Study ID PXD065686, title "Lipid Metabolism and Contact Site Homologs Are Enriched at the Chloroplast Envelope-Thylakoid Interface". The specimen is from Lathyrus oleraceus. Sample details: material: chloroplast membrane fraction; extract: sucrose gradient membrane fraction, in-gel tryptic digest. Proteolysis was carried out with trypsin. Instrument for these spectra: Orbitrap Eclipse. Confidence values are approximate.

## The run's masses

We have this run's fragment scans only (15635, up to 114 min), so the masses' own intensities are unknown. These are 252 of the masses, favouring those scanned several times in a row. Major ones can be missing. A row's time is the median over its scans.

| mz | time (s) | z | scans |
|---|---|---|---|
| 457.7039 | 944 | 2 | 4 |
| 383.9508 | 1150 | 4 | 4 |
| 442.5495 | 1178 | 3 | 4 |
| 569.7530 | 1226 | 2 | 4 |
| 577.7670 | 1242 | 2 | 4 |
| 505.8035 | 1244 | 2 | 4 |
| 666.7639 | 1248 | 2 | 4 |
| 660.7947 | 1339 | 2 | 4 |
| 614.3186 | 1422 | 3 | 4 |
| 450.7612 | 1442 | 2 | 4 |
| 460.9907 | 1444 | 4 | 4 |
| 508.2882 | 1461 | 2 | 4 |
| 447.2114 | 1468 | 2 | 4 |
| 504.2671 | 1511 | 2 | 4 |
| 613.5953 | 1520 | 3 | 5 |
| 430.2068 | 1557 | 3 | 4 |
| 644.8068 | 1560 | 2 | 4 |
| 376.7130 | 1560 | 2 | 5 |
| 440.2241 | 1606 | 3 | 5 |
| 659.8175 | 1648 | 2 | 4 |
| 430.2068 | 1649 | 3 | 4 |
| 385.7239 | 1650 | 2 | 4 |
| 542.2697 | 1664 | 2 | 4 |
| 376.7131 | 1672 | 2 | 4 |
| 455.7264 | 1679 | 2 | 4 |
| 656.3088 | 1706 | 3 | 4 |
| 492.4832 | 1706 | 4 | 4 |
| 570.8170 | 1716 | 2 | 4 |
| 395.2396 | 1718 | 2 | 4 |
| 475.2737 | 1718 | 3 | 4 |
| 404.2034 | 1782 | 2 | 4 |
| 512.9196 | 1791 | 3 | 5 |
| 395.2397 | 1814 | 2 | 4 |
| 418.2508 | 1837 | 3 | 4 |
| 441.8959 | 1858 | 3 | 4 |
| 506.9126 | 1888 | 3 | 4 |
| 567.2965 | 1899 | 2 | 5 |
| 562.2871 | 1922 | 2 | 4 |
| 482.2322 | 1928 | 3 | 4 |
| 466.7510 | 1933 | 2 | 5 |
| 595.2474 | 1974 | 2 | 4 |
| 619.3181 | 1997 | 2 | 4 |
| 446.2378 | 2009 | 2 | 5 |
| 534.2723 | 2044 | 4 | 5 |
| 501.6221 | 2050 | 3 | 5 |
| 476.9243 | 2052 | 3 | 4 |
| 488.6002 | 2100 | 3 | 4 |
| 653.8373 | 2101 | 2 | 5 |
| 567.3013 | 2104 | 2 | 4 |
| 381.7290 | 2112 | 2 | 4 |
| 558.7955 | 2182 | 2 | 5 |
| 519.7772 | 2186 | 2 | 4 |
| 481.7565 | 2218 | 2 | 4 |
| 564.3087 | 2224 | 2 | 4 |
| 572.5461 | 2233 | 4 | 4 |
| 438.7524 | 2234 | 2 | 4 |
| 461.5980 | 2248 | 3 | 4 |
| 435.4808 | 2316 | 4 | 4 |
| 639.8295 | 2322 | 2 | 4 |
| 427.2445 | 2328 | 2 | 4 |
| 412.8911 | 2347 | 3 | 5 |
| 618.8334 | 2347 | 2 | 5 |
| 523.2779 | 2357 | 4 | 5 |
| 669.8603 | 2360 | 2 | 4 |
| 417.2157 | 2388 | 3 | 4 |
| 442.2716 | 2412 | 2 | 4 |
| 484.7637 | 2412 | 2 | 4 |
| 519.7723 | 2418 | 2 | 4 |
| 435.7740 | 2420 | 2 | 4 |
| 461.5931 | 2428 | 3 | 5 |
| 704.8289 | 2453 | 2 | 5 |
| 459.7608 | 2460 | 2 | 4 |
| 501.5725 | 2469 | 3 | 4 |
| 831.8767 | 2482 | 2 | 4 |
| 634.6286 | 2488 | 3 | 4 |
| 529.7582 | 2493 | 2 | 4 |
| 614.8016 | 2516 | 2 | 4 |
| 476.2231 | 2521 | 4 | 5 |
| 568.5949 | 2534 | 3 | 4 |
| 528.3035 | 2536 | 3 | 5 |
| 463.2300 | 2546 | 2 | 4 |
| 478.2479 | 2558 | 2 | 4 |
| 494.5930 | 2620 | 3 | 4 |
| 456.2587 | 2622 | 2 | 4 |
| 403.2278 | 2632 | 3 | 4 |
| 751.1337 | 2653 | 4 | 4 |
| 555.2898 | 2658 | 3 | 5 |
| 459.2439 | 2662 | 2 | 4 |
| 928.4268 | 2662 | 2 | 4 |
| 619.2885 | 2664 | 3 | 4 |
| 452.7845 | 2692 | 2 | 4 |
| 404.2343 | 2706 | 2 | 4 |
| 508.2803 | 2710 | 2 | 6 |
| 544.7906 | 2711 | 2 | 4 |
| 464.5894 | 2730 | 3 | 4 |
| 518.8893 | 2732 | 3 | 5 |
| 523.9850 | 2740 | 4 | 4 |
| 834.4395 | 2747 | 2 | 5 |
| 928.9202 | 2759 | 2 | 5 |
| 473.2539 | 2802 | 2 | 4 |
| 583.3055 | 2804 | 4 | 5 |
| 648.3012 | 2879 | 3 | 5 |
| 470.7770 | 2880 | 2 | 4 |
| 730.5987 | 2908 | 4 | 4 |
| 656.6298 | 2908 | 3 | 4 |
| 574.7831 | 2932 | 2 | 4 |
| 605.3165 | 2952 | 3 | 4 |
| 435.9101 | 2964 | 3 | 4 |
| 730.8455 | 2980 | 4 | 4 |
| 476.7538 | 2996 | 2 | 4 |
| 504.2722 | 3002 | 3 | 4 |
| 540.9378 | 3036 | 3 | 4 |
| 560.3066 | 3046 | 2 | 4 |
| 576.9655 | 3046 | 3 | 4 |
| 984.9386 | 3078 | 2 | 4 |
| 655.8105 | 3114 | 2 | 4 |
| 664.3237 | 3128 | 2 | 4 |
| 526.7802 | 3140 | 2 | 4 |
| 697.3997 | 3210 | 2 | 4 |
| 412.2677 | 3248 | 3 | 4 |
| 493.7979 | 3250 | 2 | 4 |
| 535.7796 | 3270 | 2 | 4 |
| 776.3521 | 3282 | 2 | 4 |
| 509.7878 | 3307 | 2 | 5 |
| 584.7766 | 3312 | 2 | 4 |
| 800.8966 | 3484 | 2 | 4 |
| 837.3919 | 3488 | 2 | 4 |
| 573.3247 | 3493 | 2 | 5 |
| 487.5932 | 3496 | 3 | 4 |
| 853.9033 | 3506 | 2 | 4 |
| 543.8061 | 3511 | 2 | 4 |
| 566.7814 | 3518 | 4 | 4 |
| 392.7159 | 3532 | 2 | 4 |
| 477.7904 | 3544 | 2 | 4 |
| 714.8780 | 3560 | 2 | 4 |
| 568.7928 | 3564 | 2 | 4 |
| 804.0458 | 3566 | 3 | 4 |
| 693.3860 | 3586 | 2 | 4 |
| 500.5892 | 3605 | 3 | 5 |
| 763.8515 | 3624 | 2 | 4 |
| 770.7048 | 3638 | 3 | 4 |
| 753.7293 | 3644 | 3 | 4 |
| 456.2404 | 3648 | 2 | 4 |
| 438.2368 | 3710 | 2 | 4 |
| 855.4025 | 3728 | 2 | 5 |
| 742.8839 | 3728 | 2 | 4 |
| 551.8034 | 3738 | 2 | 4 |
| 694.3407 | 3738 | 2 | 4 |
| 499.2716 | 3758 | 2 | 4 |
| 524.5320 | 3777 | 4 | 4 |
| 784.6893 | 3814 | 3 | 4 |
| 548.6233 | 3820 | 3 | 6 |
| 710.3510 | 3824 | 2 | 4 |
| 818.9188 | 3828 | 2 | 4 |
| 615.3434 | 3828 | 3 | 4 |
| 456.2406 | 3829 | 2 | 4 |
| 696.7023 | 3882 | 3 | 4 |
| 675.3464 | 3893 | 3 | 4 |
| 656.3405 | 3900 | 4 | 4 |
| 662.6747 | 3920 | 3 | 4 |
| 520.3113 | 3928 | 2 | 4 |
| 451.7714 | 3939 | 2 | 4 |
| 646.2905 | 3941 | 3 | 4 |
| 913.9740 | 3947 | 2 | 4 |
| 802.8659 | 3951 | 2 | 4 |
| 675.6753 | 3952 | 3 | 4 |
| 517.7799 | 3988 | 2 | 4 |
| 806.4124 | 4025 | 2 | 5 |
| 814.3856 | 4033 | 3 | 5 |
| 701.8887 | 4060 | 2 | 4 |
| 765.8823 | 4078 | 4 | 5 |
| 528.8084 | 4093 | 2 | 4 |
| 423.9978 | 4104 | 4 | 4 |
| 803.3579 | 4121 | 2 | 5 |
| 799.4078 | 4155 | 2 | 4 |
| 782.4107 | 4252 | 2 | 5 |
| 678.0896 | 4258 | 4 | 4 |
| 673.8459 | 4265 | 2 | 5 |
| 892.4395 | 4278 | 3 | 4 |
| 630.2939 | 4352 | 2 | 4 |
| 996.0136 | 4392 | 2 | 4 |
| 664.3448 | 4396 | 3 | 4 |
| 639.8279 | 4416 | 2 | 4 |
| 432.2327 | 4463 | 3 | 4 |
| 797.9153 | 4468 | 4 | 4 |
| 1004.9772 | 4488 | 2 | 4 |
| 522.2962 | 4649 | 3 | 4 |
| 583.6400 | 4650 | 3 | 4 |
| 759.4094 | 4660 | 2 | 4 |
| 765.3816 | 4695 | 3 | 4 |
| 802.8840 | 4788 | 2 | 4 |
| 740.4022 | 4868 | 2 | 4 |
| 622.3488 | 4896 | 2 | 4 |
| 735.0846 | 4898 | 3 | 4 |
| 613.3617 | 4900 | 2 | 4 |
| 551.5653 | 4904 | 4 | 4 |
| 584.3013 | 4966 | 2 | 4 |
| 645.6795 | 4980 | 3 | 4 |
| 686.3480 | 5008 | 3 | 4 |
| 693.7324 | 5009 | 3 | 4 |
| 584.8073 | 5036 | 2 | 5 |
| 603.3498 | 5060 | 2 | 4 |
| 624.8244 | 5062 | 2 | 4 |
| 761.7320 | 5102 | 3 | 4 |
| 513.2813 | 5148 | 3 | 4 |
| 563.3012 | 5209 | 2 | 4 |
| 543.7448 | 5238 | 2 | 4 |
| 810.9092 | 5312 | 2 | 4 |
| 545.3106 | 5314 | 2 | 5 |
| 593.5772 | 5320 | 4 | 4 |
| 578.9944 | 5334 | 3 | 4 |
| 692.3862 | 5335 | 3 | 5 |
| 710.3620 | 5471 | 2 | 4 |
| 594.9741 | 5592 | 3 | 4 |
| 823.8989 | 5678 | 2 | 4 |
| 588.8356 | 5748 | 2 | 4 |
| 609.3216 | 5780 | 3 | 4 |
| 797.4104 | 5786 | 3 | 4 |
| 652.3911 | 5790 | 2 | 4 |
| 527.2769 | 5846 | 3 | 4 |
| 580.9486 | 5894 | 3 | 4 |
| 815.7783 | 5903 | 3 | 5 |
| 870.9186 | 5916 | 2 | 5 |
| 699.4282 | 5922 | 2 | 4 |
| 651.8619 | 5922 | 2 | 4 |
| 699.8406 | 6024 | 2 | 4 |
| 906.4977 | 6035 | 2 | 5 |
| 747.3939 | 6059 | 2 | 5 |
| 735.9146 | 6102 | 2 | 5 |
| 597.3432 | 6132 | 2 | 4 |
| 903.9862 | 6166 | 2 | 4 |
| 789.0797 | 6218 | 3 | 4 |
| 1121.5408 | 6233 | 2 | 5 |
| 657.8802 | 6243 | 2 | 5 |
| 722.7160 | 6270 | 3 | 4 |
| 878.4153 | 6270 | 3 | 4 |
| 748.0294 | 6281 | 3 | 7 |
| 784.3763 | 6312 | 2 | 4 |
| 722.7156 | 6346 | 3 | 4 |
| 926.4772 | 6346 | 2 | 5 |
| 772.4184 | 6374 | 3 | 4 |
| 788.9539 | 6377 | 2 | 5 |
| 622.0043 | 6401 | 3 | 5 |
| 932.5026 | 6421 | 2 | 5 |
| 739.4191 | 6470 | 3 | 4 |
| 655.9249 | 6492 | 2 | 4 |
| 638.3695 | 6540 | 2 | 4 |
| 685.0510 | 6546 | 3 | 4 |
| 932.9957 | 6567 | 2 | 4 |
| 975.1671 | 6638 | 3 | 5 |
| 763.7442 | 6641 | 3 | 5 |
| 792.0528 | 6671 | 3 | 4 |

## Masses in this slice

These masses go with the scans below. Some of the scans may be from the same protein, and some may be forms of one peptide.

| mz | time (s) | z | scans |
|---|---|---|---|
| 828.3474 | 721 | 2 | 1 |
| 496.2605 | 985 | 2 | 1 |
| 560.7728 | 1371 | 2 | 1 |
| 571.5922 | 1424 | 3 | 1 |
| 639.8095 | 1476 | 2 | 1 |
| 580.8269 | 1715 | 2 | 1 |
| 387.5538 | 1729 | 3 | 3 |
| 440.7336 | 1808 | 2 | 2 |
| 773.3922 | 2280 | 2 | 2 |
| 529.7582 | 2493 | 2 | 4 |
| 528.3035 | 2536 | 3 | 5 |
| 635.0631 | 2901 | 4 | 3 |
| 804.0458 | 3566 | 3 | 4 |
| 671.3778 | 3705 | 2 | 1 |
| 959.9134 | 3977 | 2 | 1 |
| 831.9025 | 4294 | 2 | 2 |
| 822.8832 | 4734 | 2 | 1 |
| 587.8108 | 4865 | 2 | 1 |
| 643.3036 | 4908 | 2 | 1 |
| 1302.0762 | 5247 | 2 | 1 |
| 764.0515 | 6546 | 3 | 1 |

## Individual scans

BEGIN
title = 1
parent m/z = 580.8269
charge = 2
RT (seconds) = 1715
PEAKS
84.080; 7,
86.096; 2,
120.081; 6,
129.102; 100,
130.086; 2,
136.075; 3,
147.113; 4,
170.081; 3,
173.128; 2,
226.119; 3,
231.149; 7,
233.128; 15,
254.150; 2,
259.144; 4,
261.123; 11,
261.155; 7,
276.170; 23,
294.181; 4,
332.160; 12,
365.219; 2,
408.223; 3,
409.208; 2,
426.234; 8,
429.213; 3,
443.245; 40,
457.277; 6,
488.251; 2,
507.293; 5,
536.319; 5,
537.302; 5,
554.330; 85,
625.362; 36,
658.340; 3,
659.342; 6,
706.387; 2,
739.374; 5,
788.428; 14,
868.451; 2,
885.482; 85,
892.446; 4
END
Peptide: FKPYAPPVNK (confidence 0.99)
Assigned peaks: 147.113: y1 +K, 261.155: y2 +N, 457.277: y4 +PV, 554.330: y5 +P, 625.362: y6 +A, 788.428: y7 +Y, 885.482: y8 +P, 443.245: y8^2, 507.293: y9^2 +K, 276.170: b2 +FK, 129.102: y1-H2O, 130.086: y1-NH3, 537.302: y5-NH3, 868.451: y8-NH3, 259.144: b2-NH3, 233.128: internal PY-CO, 261.123: internal PY, 294.181: internal PPV, 332.160: internal PYA, 365.219: internal APPV, 408.223: internal PPVN, 429.213: internal PYAP, 84.080: immonium K-NH3, 120.081: immonium F, 136.075: immonium Y

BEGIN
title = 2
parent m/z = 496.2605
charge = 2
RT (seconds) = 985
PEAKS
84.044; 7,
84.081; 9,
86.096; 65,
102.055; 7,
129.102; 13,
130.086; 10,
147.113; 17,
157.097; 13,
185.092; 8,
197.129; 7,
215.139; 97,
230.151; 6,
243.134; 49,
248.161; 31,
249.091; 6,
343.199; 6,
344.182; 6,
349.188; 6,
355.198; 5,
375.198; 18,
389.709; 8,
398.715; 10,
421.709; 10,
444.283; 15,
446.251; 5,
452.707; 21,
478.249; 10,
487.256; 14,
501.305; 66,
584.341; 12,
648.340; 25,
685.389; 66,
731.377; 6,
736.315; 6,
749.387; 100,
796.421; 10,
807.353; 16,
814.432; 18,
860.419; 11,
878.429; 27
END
Peptide: LETM(+15.99)GPVTK (confidence 0.99)
Assigned peaks: 147.113: y1 +K, 248.161: y2 +T, 444.283: y4 +PV, 501.305: y5 +G, 648.340: y6 +M(+15.99), 749.387: y7 +T, 375.198: y7^2, 878.429: y8 +E, 243.134: b2 +LE, 344.182: b3 +T, 129.102: y1-H2O, 130.086: y1-NH3, 230.151: y2-H2O, 584.341: y6-CH4SO, 685.389: y7-CH4SO, 731.377: y7-H2O, 343.199: y7-CH4SO^2, 814.432: y8-CH4SO, 860.419: y8-H2O, 215.139: a2, 487.256: prec-H2O^2, 197.129: internal PV, 249.091: internal TM(+15.99), 355.198: internal GPVT, 84.044: immonium E-H2O, 84.081: immonium K-NH3, 86.096: immonium L/I, 102.055: immonium E

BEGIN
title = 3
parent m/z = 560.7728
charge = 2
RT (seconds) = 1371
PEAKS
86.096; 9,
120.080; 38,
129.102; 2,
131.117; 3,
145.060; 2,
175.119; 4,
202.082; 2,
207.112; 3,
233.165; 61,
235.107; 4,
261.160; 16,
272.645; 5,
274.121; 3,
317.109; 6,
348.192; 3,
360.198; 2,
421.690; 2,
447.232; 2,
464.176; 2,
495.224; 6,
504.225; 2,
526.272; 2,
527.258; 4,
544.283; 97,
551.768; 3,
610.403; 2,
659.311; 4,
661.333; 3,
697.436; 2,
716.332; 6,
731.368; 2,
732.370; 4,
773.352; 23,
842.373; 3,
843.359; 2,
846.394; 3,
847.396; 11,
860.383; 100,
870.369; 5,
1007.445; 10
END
Peptide: LFSGGDPSGQR (confidence 0.99)
Assigned peaks: 175.119: y1 +R, 360.198: y3 +GQ, 447.232: y4 +S, 544.283: y5 +P, 272.645: y5^2, 659.311: y6 +D, 716.332: y7 +G, 773.352: y8 +G, 860.383: y9 +S, 1007.445: y10 +F, 504.225: y10^2, 261.160: b2 +LF, 348.192: b3 +S, 526.272: y5-H2O, 527.258: y5-NH3, 842.373: y9-H2O, 843.359: y9-NH3, 421.690: y9-H2O^2, 495.224: y10-H2O^2, 233.165: a2, 551.768: prec-H2O^2, 145.060: internal SG, 202.082: internal SGG, 207.112: internal FS-CO, 235.107: internal FS, 317.109: internal SGGD, 86.096: immonium L/I, 120.080: immonium F

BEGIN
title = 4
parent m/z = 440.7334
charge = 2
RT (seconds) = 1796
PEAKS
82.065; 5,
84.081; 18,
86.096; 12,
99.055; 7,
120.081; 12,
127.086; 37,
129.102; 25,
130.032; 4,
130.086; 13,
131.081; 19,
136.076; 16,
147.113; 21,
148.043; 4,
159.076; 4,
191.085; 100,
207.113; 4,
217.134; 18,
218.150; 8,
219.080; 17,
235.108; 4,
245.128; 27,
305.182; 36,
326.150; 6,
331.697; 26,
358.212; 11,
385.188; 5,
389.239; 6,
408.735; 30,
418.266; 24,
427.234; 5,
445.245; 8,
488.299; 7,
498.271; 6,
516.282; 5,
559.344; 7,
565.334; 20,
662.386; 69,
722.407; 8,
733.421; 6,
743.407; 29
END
Peptide: M(+15.99)APFISAK (confidence 0.99)
Assigned peaks: 147.113: y1 +K, 218.150: y2 +A, 305.182: y3 +S, 418.266: y4 +I, 565.334: y5 +F, 662.386: y6 +P, 331.697: y6^2, 733.421: y7 +A, 219.080: b2 +M(+15.99)A, 129.102: y1-H2O, 130.086: y1-NH3, 358.212: y7-H2O^2, 191.085: a2, 408.735: prec-CH4SO^2, 131.081: internal SA-CO, 159.076: internal SA, 217.134: internal PF-CO, 245.128: internal PF, 445.245: internal PFIS, 516.282: internal PFISA, 84.081: immonium K-NH3, 86.096: immonium L/I, 120.081: immonium F

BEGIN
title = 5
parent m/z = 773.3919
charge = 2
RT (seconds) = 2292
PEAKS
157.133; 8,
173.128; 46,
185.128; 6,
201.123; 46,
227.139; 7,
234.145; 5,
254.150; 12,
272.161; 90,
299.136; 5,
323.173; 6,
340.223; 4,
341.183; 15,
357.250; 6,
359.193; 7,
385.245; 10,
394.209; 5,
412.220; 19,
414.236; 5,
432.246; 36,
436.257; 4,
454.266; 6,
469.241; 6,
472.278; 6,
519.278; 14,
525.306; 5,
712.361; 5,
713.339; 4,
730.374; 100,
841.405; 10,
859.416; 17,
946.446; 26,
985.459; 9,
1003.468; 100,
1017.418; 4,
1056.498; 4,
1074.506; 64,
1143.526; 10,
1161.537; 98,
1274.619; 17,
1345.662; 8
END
Peptide: SLALSAGSEPNSPTSK (confidence 0.99)
Assigned peaks: 234.145: y2 +SK, 432.246: y4 +PT, 519.278: y5 +S, 730.374: y7 +PN, 859.416: y8 +E, 946.446: y9 +S, 1003.468: y10 +G, 1074.506: y11 +A, 1161.537: y12 +S, 1274.619: y13 +L, 1345.662: y14 +A, 201.123: b2 +SL, 272.161: b3 +A, 385.245: b4 +L, 472.278: b5 +S, 414.236: y4-H2O, 712.361: y7-H2O, 713.339: y7-NH3, 841.405: y8-H2O, 985.459: y10-H2O, 1056.498: y11-H2O, 1143.526: y12-H2O, 254.150: b3-H2O, 454.266: b5-H2O, 525.306: b6-H2O, 173.128: a2, 357.250: a4, 157.133: internal LA-CO, 185.128: internal LA, 299.136: internal PNS

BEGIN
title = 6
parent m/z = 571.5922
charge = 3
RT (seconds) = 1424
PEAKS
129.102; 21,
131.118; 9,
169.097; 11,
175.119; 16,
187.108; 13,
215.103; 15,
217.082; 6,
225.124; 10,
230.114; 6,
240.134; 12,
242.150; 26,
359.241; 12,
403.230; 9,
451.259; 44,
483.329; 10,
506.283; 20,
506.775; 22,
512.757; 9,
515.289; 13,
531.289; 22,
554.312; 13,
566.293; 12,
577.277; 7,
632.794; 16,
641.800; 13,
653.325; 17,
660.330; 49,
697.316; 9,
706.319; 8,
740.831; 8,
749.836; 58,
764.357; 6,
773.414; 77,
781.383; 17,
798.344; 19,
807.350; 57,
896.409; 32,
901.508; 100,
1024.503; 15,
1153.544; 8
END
Peptide: VDSEEEKDQSYIDR (confidence 0.99)
Assigned peaks: 175.119: y1 +R, 403.230: y3 +ID, 566.293: y4 +Y, 653.325: y5 +S, 781.383: y6 +Q, 896.409: y7 +D, 1024.503: y8 +K, 512.757: y8^2, 1153.544: y9 +E, 577.277: y9^2, 641.800: y10^2 +E, 706.319: y11^2 +E, 749.836: y12^2 +S, 807.350: y13^2 +D, 215.103: b2 +VD, 764.357: y6-NH3, 632.794: y10-H2O^2, 697.316: y11-H2O^2, 740.831: y12-H2O^2, 798.344: y13-H2O^2, 187.108: a2, 217.082: internal SE
Probable second peptide in the scan: IQKLEGDLAR (2+), giving 242.150: b2, 359.241: y3, 483.329: b4, 531.289: y5, 660.330: y6, 773.414: y7, 901.508: y8

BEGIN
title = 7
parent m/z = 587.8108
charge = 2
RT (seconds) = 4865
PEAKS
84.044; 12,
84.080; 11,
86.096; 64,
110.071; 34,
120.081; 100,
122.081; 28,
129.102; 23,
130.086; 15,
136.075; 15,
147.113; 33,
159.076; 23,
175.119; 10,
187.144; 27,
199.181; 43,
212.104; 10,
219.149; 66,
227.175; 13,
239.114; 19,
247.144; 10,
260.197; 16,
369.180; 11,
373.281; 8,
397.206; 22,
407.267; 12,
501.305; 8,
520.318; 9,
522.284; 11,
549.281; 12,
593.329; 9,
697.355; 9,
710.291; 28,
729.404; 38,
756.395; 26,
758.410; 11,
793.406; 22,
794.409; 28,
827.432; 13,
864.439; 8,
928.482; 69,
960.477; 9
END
Peptide: FVTAYADFLK (confidence 0.99)
Assigned peaks: 147.113: y1 +K, 260.197: y2 +L, 407.267: y3 +F, 593.329: y5 +AD, 756.395: y6 +Y, 827.432: y7 +A, 928.482: y8 +T, 247.144: b2 +FV, 129.102: y1-H2O, 130.086: y1-NH3, 219.149: a2, 84.080: immonium K-NH3, 86.096: immonium L/I, 120.081: immonium F, 136.075: immonium Y

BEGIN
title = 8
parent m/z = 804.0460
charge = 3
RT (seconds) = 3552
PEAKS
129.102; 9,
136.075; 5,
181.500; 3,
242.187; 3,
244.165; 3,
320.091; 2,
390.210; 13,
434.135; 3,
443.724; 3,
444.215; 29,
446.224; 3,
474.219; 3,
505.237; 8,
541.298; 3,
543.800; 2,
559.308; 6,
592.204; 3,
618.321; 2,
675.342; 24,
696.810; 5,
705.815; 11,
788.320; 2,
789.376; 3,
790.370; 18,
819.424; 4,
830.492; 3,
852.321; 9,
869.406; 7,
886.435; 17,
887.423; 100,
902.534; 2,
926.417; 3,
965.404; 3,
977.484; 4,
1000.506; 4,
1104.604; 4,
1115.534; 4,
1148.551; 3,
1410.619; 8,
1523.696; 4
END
Peptide: IKTDTPYGTGGGM(+15.99)DLPN(+0.98)GLDASGR (confidence 0.98)
Assigned peaks: 390.210: y4, 505.237: y5 +D, 618.321: y6 +L, 675.342: y7 +G, 790.370: y8 +N(+0.98), 887.423: y9 +P, 444.215: y9^2, 1000.506: y10 +L, 1115.534: y11 +D, 926.417: y19^2, 242.187: b2 +IK, 559.308: b5 +TDT, 819.424: b7 +PY, 1148.551: b12, 1410.619: b14 +M(+15.99)D, 705.815: b14^2, 1523.696: b15 +L, 869.406: y9-H2O, 541.298: b5-H2O, 696.810: b14-H2O^2, 320.091: internal GM(+15.99)D, 446.224: internal KTDT, 136.075: immonium Y

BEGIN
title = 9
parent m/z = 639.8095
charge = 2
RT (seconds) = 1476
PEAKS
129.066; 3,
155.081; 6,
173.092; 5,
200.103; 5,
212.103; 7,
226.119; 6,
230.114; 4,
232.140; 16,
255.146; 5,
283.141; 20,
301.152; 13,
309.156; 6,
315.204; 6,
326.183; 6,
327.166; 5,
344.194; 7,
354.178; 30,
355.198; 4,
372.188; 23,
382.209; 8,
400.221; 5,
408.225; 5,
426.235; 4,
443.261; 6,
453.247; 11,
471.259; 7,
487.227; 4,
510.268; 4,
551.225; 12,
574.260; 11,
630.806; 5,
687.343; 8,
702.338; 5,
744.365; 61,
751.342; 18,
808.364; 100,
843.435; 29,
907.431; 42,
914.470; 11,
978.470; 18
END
Peptide: AGATAVGLSGM(+15.99)DGR (confidence 0.99)
Assigned peaks: 232.140: y2 +GR, 551.225: y5 +GM(+15.99)D, 751.342: y7 +LS, 808.364: y8 +G, 907.431: y9 +V, 978.470: y10 +A, 129.066: b2 +AG, 200.103: b3 +A, 301.152: b4 +T, 372.188: b5 +A, 471.259: b6 +V, 487.227: y5-CH4SO, 574.260: y6-CH4SO, 687.343: y7-CH4SO, 744.365: y8-CH4SO, 843.435: y9-CH4SO, 914.470: y10-CH4SO, 283.141: b4-H2O, 354.178: b5-H2O, 453.247: b6-H2O, 510.268: b7-H2O, 344.194: a5, 443.261: a6, 630.806: prec-H2O^2, 155.081: internal AT-H2O, 173.092: internal AT, 212.103: internal GAT-H2O, 230.114: internal GAT

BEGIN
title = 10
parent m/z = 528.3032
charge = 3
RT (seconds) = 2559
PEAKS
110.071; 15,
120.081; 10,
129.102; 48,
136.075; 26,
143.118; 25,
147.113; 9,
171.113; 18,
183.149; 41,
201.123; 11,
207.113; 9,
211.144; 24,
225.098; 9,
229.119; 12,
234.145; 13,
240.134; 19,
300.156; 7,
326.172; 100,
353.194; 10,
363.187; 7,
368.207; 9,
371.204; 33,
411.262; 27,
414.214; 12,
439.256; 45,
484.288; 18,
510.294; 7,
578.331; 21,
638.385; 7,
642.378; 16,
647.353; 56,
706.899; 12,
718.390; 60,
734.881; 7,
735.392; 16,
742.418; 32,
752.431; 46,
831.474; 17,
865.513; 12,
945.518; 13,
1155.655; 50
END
Peptide: VAEKPLNLAYIHSK (confidence 0.99)
Assigned peaks: 147.113: y1 +K, 234.145: y2 +S, 371.204: y3 +H, 484.288: y4 +I, 647.353: y5 +Y, 718.390: y6 +A, 831.474: y7 +L, 945.518: y8 +N, 1155.655: y10 +PL, 578.331: y10^2, 642.378: y11^2 +K, 706.899: y12^2 +E, 742.418: y13^2 +A, 171.113: b2 +VA, 300.156: b3 +E, 638.385: b6 +KPL, 752.431: b7 +N, 865.513: b8 +L, 129.102: y1-H2O, 353.194: y3-H2O, 368.207: b7-NH3^2, 143.118: a2, 183.149: internal PL-CO, 211.144: internal PL, 225.098: internal HS, 414.214: internal YIH, 110.071: immonium H, 136.075: immonium Y

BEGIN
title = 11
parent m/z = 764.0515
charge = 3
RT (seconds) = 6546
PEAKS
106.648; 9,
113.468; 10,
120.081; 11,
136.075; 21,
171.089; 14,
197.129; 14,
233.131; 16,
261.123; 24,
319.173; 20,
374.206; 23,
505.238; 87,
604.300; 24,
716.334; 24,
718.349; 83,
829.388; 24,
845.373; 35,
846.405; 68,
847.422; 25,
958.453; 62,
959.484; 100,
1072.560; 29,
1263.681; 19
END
Peptide: EALC(+57.02)ELELPYILQNVGEGSR (confidence 0.99)
Assigned peaks: 319.173: y3 +GSR, 505.238: y5 +GE, 604.300: y6 +V, 718.349: y7 +N, 846.405: y8 +Q, 959.484: y9 +L, 1072.560: y10 +I, 716.334: b6, 845.373: b7 +E, 958.453: b8 +L, 829.388: y8-NH3, 261.123: internal PY, 374.206: internal LPY, 136.075: immonium Y

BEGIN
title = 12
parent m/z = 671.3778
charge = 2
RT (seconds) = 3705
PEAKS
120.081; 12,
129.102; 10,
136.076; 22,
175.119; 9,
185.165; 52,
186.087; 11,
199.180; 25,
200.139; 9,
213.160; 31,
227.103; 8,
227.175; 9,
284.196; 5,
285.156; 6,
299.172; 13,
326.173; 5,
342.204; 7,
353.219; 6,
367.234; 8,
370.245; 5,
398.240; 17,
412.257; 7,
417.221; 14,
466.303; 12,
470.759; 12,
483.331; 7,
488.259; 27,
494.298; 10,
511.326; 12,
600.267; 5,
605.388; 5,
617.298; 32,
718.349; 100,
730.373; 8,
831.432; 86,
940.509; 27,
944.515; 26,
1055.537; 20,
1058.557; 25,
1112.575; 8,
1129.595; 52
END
Peptide: LVANLITEAGANR (confidence 0.99)
Assigned peaks: 175.119: y1 +R, 417.221: y4 +GAN, 488.259: y5 +A, 617.298: y6 +E, 718.349: y7 +T, 831.432: y8 +I, 944.515: y9 +L, 1058.557: y10 +N, 1129.595: y11 +A, 213.160: b2 +LV, 284.196: b3 +A, 398.240: b4 +N, 511.326: b5 +L, 600.267: y6-NH3, 1112.575: y11-NH3, 494.298: b5-NH3, 185.165: a2, 370.245: a4, 483.331: a5, 186.087: internal AN, 199.180: internal LI-CO, 227.175: internal LI, 285.156: internal VAN, 299.172: internal ANL, 412.257: internal ANLI

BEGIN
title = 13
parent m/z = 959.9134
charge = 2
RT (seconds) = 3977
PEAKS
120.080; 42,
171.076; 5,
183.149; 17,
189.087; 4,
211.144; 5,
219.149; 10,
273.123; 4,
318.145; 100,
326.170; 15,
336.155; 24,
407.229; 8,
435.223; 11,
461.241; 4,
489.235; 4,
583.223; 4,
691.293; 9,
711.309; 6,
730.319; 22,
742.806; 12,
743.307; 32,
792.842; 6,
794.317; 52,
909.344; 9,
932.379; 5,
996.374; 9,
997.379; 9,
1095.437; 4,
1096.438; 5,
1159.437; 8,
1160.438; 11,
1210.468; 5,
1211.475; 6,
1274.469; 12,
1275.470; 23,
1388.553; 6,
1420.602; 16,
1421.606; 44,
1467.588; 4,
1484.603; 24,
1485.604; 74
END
Peptide: STFVPIDYSDPNC(+57.02)M(+15.99)EK (confidence 0.99)
Assigned peaks: 583.223: y4, 794.317: y6 +PN, 909.344: y7 +D, 996.374: y8 +S, 1159.437: y9 +Y, 1274.469: y10 +D, 1484.603: y12 +PI, 742.806: y12^2, 189.087: b2 +ST, 336.155: b3 +F, 435.223: b4 +V, 730.319: y6-CH4SO, 932.379: y8-CH4SO, 1095.437: y9-CH4SO, 1210.468: y10-CH4SO, 1420.602: y12-CH4SO, 1467.588: y12-NH3, 171.076: b2-H2O, 318.145: b3-H2O, 407.229: a4, 183.149: internal PI-CO, 211.144: internal PI, 326.170: internal PID, 489.235: internal PIDY, 691.293: internal PIDYSD, 120.080: immonium F, 997.379: y8+i, 1096.438: y9-CH4SO+i, 1160.438: y9+i, 1211.475: y10-CH4SO+i

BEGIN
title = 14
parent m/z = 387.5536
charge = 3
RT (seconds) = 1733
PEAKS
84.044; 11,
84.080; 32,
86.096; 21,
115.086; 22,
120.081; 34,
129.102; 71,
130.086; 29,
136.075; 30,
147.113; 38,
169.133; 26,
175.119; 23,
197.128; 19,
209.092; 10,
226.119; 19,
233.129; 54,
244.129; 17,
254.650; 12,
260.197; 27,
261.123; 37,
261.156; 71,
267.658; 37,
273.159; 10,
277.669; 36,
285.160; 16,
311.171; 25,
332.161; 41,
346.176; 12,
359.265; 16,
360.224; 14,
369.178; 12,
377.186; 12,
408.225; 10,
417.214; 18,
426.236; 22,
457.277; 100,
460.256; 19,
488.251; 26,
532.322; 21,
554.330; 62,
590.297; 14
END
The same neutral mass as scan 1, in a different charge state and at about the same time. Shared peaks include scan 1's y1, y2, y4 and y5.
Peptide: FKPYAPPVNK (confidence 0.99)
Assigned peaks: 147.113: y1 +K, 261.156: y2 +N, 360.224: y3 +V, 457.277: y4 +P, 554.330: y5 +P, 277.669: y5^2, 129.102: y1-H2O, 130.086: y1-NH3, 244.129: y2-NH3, 590.297: b5-NH3, 311.171: internal PVN, 332.161: internal PYA, 408.225: internal PPVN, 460.256: internal KPYA, 84.080: immonium K-NH3, 120.081: immonium F, 136.075: immonium Y

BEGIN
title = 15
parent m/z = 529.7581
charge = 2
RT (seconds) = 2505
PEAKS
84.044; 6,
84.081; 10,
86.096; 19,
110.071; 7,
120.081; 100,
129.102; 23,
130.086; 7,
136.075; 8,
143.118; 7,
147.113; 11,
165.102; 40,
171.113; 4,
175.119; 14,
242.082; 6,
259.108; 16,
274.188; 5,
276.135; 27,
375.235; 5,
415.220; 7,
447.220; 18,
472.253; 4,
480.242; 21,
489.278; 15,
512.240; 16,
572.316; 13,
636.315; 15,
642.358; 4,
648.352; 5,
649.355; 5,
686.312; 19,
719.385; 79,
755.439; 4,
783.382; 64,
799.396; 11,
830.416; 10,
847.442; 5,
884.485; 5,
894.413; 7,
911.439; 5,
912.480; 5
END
Peptide: FQFM(+15.99)NTVR (confidence 0.99)
Assigned peaks: 175.119: y1 +R, 274.188: y2 +V, 375.235: y3 +T, 489.278: y4 +N, 636.315: y5 +M(+15.99), 783.382: y6 +F, 911.439: y7 +Q, 276.135: b2 +FQ, 472.253: y4-NH3, 572.316: y5-CH4SO, 719.385: y6-CH4SO, 847.442: y7-CH4SO, 894.413: y7-NH3, 447.220: y7-H2O^2, 259.108: b2-NH3, 84.044: immonium Q-NH3, 120.081: immonium F

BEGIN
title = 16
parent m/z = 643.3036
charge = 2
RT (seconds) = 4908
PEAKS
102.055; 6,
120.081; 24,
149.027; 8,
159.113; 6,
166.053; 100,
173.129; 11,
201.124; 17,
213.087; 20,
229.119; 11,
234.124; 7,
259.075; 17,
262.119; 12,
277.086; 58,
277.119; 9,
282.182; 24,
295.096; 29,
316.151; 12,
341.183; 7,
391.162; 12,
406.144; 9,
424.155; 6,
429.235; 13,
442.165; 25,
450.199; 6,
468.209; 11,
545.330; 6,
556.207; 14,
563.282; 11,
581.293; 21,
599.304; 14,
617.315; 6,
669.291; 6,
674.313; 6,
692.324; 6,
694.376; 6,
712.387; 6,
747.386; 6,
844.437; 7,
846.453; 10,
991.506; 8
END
Peptide: LSVESTLNFEM(+15.99) (confidence 0.99)
Assigned peaks: 166.053: y1 +M(+15.99), 295.096: y2 +E, 442.165: y3 +F, 556.207: y4 +N, 669.291: y5 +L, 201.124: b2 +LS, 429.235: b4 +VE, 617.315: b6 +ST, 844.437: b8 +LN, 991.506: b9 +F, 277.086: y2-H2O, 424.155: y3-H2O, 282.182: b3-H2O, 599.304: b6-H2O, 712.387: b7-H2O, 173.129: a2, 229.119: internal VE, 234.124: internal NF-CO, 262.119: internal NF, 277.119: internal FE, 316.151: internal SVE, 391.162: internal NFE, 102.055: immonium E, 120.081: immonium F

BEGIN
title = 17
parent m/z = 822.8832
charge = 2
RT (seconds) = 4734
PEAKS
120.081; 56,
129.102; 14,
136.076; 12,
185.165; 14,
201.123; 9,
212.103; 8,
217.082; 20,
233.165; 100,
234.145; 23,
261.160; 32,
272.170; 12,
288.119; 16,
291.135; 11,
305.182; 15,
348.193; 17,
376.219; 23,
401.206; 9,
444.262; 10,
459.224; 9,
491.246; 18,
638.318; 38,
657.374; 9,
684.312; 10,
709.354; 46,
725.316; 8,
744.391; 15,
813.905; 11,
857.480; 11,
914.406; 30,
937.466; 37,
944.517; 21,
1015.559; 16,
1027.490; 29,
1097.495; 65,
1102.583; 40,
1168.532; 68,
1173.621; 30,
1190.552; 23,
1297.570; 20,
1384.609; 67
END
Peptide: FLSEAC(+57.02)DLAFDAASK (confidence 0.99)
Assigned peaks: 234.145: y2 +SK, 305.182: y3 +A, 376.219: y4 +A, 491.246: y5 +D, 638.318: y6 +F, 709.354: y7 +A, 937.466: y9 +DL, 1097.495: y10 +C(+57.02), 1168.532: y11 +A, 1297.570: y12 +E, 1384.609: y13 +S, 261.160: b2 +FL, 348.193: b3 +S, 129.102: y1-H2O, 459.224: b4-H2O, 233.165: a2, 201.123: internal LS, 217.082: internal SE, 288.119: internal SEA, 401.206: internal LSEA, 120.081: immonium F

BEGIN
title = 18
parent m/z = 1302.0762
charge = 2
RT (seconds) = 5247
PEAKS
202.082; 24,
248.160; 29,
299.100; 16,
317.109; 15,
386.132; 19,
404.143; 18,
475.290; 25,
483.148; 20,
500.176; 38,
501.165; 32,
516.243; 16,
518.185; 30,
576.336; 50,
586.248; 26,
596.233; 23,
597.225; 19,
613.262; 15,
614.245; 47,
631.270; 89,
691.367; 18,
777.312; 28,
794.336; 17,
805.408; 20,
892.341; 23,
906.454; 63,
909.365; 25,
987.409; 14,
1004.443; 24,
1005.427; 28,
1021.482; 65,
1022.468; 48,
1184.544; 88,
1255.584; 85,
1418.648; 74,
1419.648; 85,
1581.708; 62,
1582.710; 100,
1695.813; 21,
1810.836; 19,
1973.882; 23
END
Peptide: DSNSNIYDIYYAYDTNDTNITK (confidence 0.99)
Assigned peaks: 248.160: y2 +TK, 475.290: y4 +NI, 576.336: y5 +T, 691.367: y6 +D, 805.408: y7 +N, 906.454: y8 +T, 1021.482: y9 +D, 1184.544: y10 +Y, 1255.584: y11 +A, 1418.648: y12 +Y, 1581.708: y13 +Y, 317.109: b3 +DSN, 404.143: b4 +S, 518.185: b5 +N, 631.270: b6 +I, 794.336: b7 +Y, 909.365: b8 +D, 299.100: b3-H2O, 386.132: b4-H2O, 500.176: b5-H2O, 501.165: b5-NH3, 613.262: b6-H2O, 614.245: b6-NH3, 777.312: b7-NH3, 892.341: b8-NH3, 1004.443: b9-H2O, 1005.427: b9-NH3, 202.082: internal SN, 1419.648: y12+i, 1582.710: y13+i

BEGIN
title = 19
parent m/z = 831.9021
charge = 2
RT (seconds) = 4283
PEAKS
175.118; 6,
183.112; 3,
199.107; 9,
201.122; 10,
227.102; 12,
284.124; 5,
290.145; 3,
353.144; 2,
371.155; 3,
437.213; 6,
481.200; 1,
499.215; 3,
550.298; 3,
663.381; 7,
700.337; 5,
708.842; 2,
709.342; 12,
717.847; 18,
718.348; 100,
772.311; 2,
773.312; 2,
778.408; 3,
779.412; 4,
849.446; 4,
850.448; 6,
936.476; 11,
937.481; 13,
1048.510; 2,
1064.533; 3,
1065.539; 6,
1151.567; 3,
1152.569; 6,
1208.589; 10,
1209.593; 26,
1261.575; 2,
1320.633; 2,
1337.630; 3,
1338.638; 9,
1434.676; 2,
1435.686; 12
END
Peptide: EVPEGSQSADLLFDR (confidence 0.99)
Assigned peaks: 175.118: y1 +R, 290.145: y2 +D, 437.213: y3 +F, 550.298: y4 +L, 663.381: y5 +L, 778.408: y6 +D, 849.446: y7 +A, 936.476: y8 +S, 1064.533: y9 +Q, 1151.567: y10 +S, 1208.589: y11 +G, 1337.630: y12 +E, 1434.676: y13 +P, 717.847: y13^2, 708.842: y13-H2O^2, 201.122: a2, 284.124: internal PEG, 371.155: internal PEGS, 499.215: internal PEGSQ, 937.481: y8+i

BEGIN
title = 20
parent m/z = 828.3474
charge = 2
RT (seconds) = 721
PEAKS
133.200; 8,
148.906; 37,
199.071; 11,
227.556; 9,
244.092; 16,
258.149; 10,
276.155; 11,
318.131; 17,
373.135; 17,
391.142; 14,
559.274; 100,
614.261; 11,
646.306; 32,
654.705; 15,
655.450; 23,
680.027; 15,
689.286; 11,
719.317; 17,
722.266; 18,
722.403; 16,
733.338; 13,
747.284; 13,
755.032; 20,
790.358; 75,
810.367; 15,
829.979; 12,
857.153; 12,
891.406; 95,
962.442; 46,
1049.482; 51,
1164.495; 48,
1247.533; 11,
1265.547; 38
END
Peptide: SSSETDSATGSSPGEEK (confidence 0.99)
Assigned peaks: 276.155: y2 +EK, 559.274: y5 +PGE, 646.306: y6 +S, 733.338: y7 +S, 790.358: y8 +G, 891.406: y9 +T, 962.442: y10 +A, 1049.482: y11 +S, 1164.495: y12 +D, 1265.547: y13 +T, 391.142: b4, 258.149: y2-H2O, 1247.533: y13-H2O, 689.286: y14-NH3^2, 244.092: b3-H2O, 373.135: b4-H2O, 747.284: b8-H2O, 318.131: internal SET

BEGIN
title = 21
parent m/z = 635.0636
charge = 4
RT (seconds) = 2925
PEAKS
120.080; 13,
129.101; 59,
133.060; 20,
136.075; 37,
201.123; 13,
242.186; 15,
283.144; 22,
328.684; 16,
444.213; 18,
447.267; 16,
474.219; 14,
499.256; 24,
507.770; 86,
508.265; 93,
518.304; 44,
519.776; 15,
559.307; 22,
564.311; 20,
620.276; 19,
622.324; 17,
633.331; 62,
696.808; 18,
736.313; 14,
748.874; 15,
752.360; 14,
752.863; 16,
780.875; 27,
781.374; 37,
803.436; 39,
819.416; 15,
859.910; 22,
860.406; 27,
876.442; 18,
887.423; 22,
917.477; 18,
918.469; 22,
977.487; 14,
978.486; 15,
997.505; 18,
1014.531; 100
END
Against scan 8, the neutral mass is about 127.11 Da heavier. Shared peaks include that scan's b2, b5 and b7. Shifted by that mass, divided by the ion's charge: that scan's y8 to 917.477 (y9 here), y9 to 1014.531 (y10 here), y9^2 to 507.770 (y10^2 here).
Peptide: IKTDTPYGTGGGM(+15.99)DLPNGLDASGRK (confidence 0.99)
Assigned peaks: 447.267: y4, 518.304: y5 +A, 633.331: y6 +D, 803.436: y8 +GL, 917.477: y9 +N, 1014.531: y10 +P, 507.770: y10^2, 564.311: y11^2 +L, 752.360: y15^2, 780.875: y16^2 +G, 859.910: y18^2 +GT, 242.186: b2 +IK, 559.307: b5 +TDT, 328.684: b6^2 +P, 819.416: b7 +Y, 876.442: b8 +G, 977.487: b9 +T, 129.101: y1-H2O, 997.505: y10-NH3, 499.256: y10-NH3^2, 748.874: y16-CH4SO^2, 696.808: b14-H2O^2, 136.075: immonium Y, 752.863: y15^2+i, 781.374: y16^2+i, 860.406: y18^2+i, 978.486: b9+i

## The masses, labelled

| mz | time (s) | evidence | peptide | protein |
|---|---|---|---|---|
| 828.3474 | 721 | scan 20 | SSSETDSATGSSPGEEK | ATP-dependent zinc metalloprotease FTSH 9 (A0A9D4WTE8) |
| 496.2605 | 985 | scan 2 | LETM(+15.99)GPVTK | Cytochrome P450-dit2 (A0A9D5H125) |
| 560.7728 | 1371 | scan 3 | LFSGGDPSGQR | GST N-terminal domain-containing protein (A0A9D5B978) |
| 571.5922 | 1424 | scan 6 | VDSEEEKDQSYIDR | accD |
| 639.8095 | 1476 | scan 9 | AGATAVGLSGM(+15.99)DGR | acetylglutamate kinase (A0A9D5AD54) |
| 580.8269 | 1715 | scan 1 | FKPYAPPVNK | Rubredoxin-like domain-containing protein (A0A9D4WN23) |
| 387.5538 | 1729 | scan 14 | FKPYAPPVNK | Rubredoxin-like domain-containing protein (A0A9D4WN23) |
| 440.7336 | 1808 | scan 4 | M(+15.99)APFISAK | rps2 |
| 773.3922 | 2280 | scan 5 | SLALSAGSEPNSPTSK | Cytochrome P450-dit2 (A0A9D5H125) |
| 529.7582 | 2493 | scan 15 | FQFM(+15.99)NTVR | OEP24 |
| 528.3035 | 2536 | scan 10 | VAEKPLNLAYIHSK | OEP24 |
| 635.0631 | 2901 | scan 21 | IKTDTPYGTGGGM(+15.99)DLPNGLDASGRK | Photosystem II 10 kDa polypeptide, chloroplastic (A0A9D5BDU1) |
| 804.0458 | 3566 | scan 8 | IKTDTPYGTGGGM(+15.99)DLPN(+0.98)GLDASGR | Photosystem II 10 kDa polypeptide, chloroplastic (A0A9D5BDU1) |
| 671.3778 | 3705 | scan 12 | LVANLITEAGANR | a variant or close relative of ribose-phosphate diphosphokinase (A0A9D5AQI1) |
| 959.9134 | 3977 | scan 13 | STFVPIDYSDPNC(+57.02)M(+15.99)EK | accD |
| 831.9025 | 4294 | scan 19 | EVPEGSQSADLLFDR | accD |
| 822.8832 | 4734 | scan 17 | FLSEAC(+57.02)DLAFDAASK | rps2 |
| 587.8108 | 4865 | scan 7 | FVTAYADFLK | glycerate dehydrogenase (A0A9D4WGE1) |
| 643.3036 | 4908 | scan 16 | LSVESTLNFEM(+15.99) | OEP24 |
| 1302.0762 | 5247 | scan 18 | DSNSNIYDIYYAYDTNDTNITK | accD |
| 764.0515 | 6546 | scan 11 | EALC(+57.02)ELELPYILQNVGEGSR | GST N-terminal domain-containing protein (A0A9D5B978) |

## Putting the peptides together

- Scans 2 and 5: 2 peptides of Cytochrome P450-dit2 (KIW84_015703, A0A9D5H125). These scans cover residues 243-258 and 348-356 of its 562 residues.
- Scans 3 and 11: 2 peptides of GST N-terminal domain-containing protein (KIW84_010029, A0A9D5B978). These scans cover residues 64-74 and 252-271 of its 316 residues.
- Scans 4 and 17: 2 peptides of Small ribosomal subunit protein uS2c (rps2, P08241). These scans cover residues 31-38 and 53-67 of its 236 residues.
- Scans 6, 13, 18 and 19: 4 peptides of Acetyl-coenzyme A carboxylase carboxyl transferase subunit beta, chloroplastic (accD, P18823). These scans cover residues 53-74, 207-222, 328-341 and 547-561 of its 590 residues.
- Scans 8 and 21: 2 peptides of Photosystem II 10 kDa polypeptide, chloroplastic (KIW84_010153, A0A9D5BDU1). These scans cover residues 43-67 of its 210 residues.
- Scans 10, 15 and 16: 3 peptides of Outer envelope pore protein 24, chloroplastic (OEP24, O49929). These scans cover residues 71-92 and 203-213 of its 213 residues.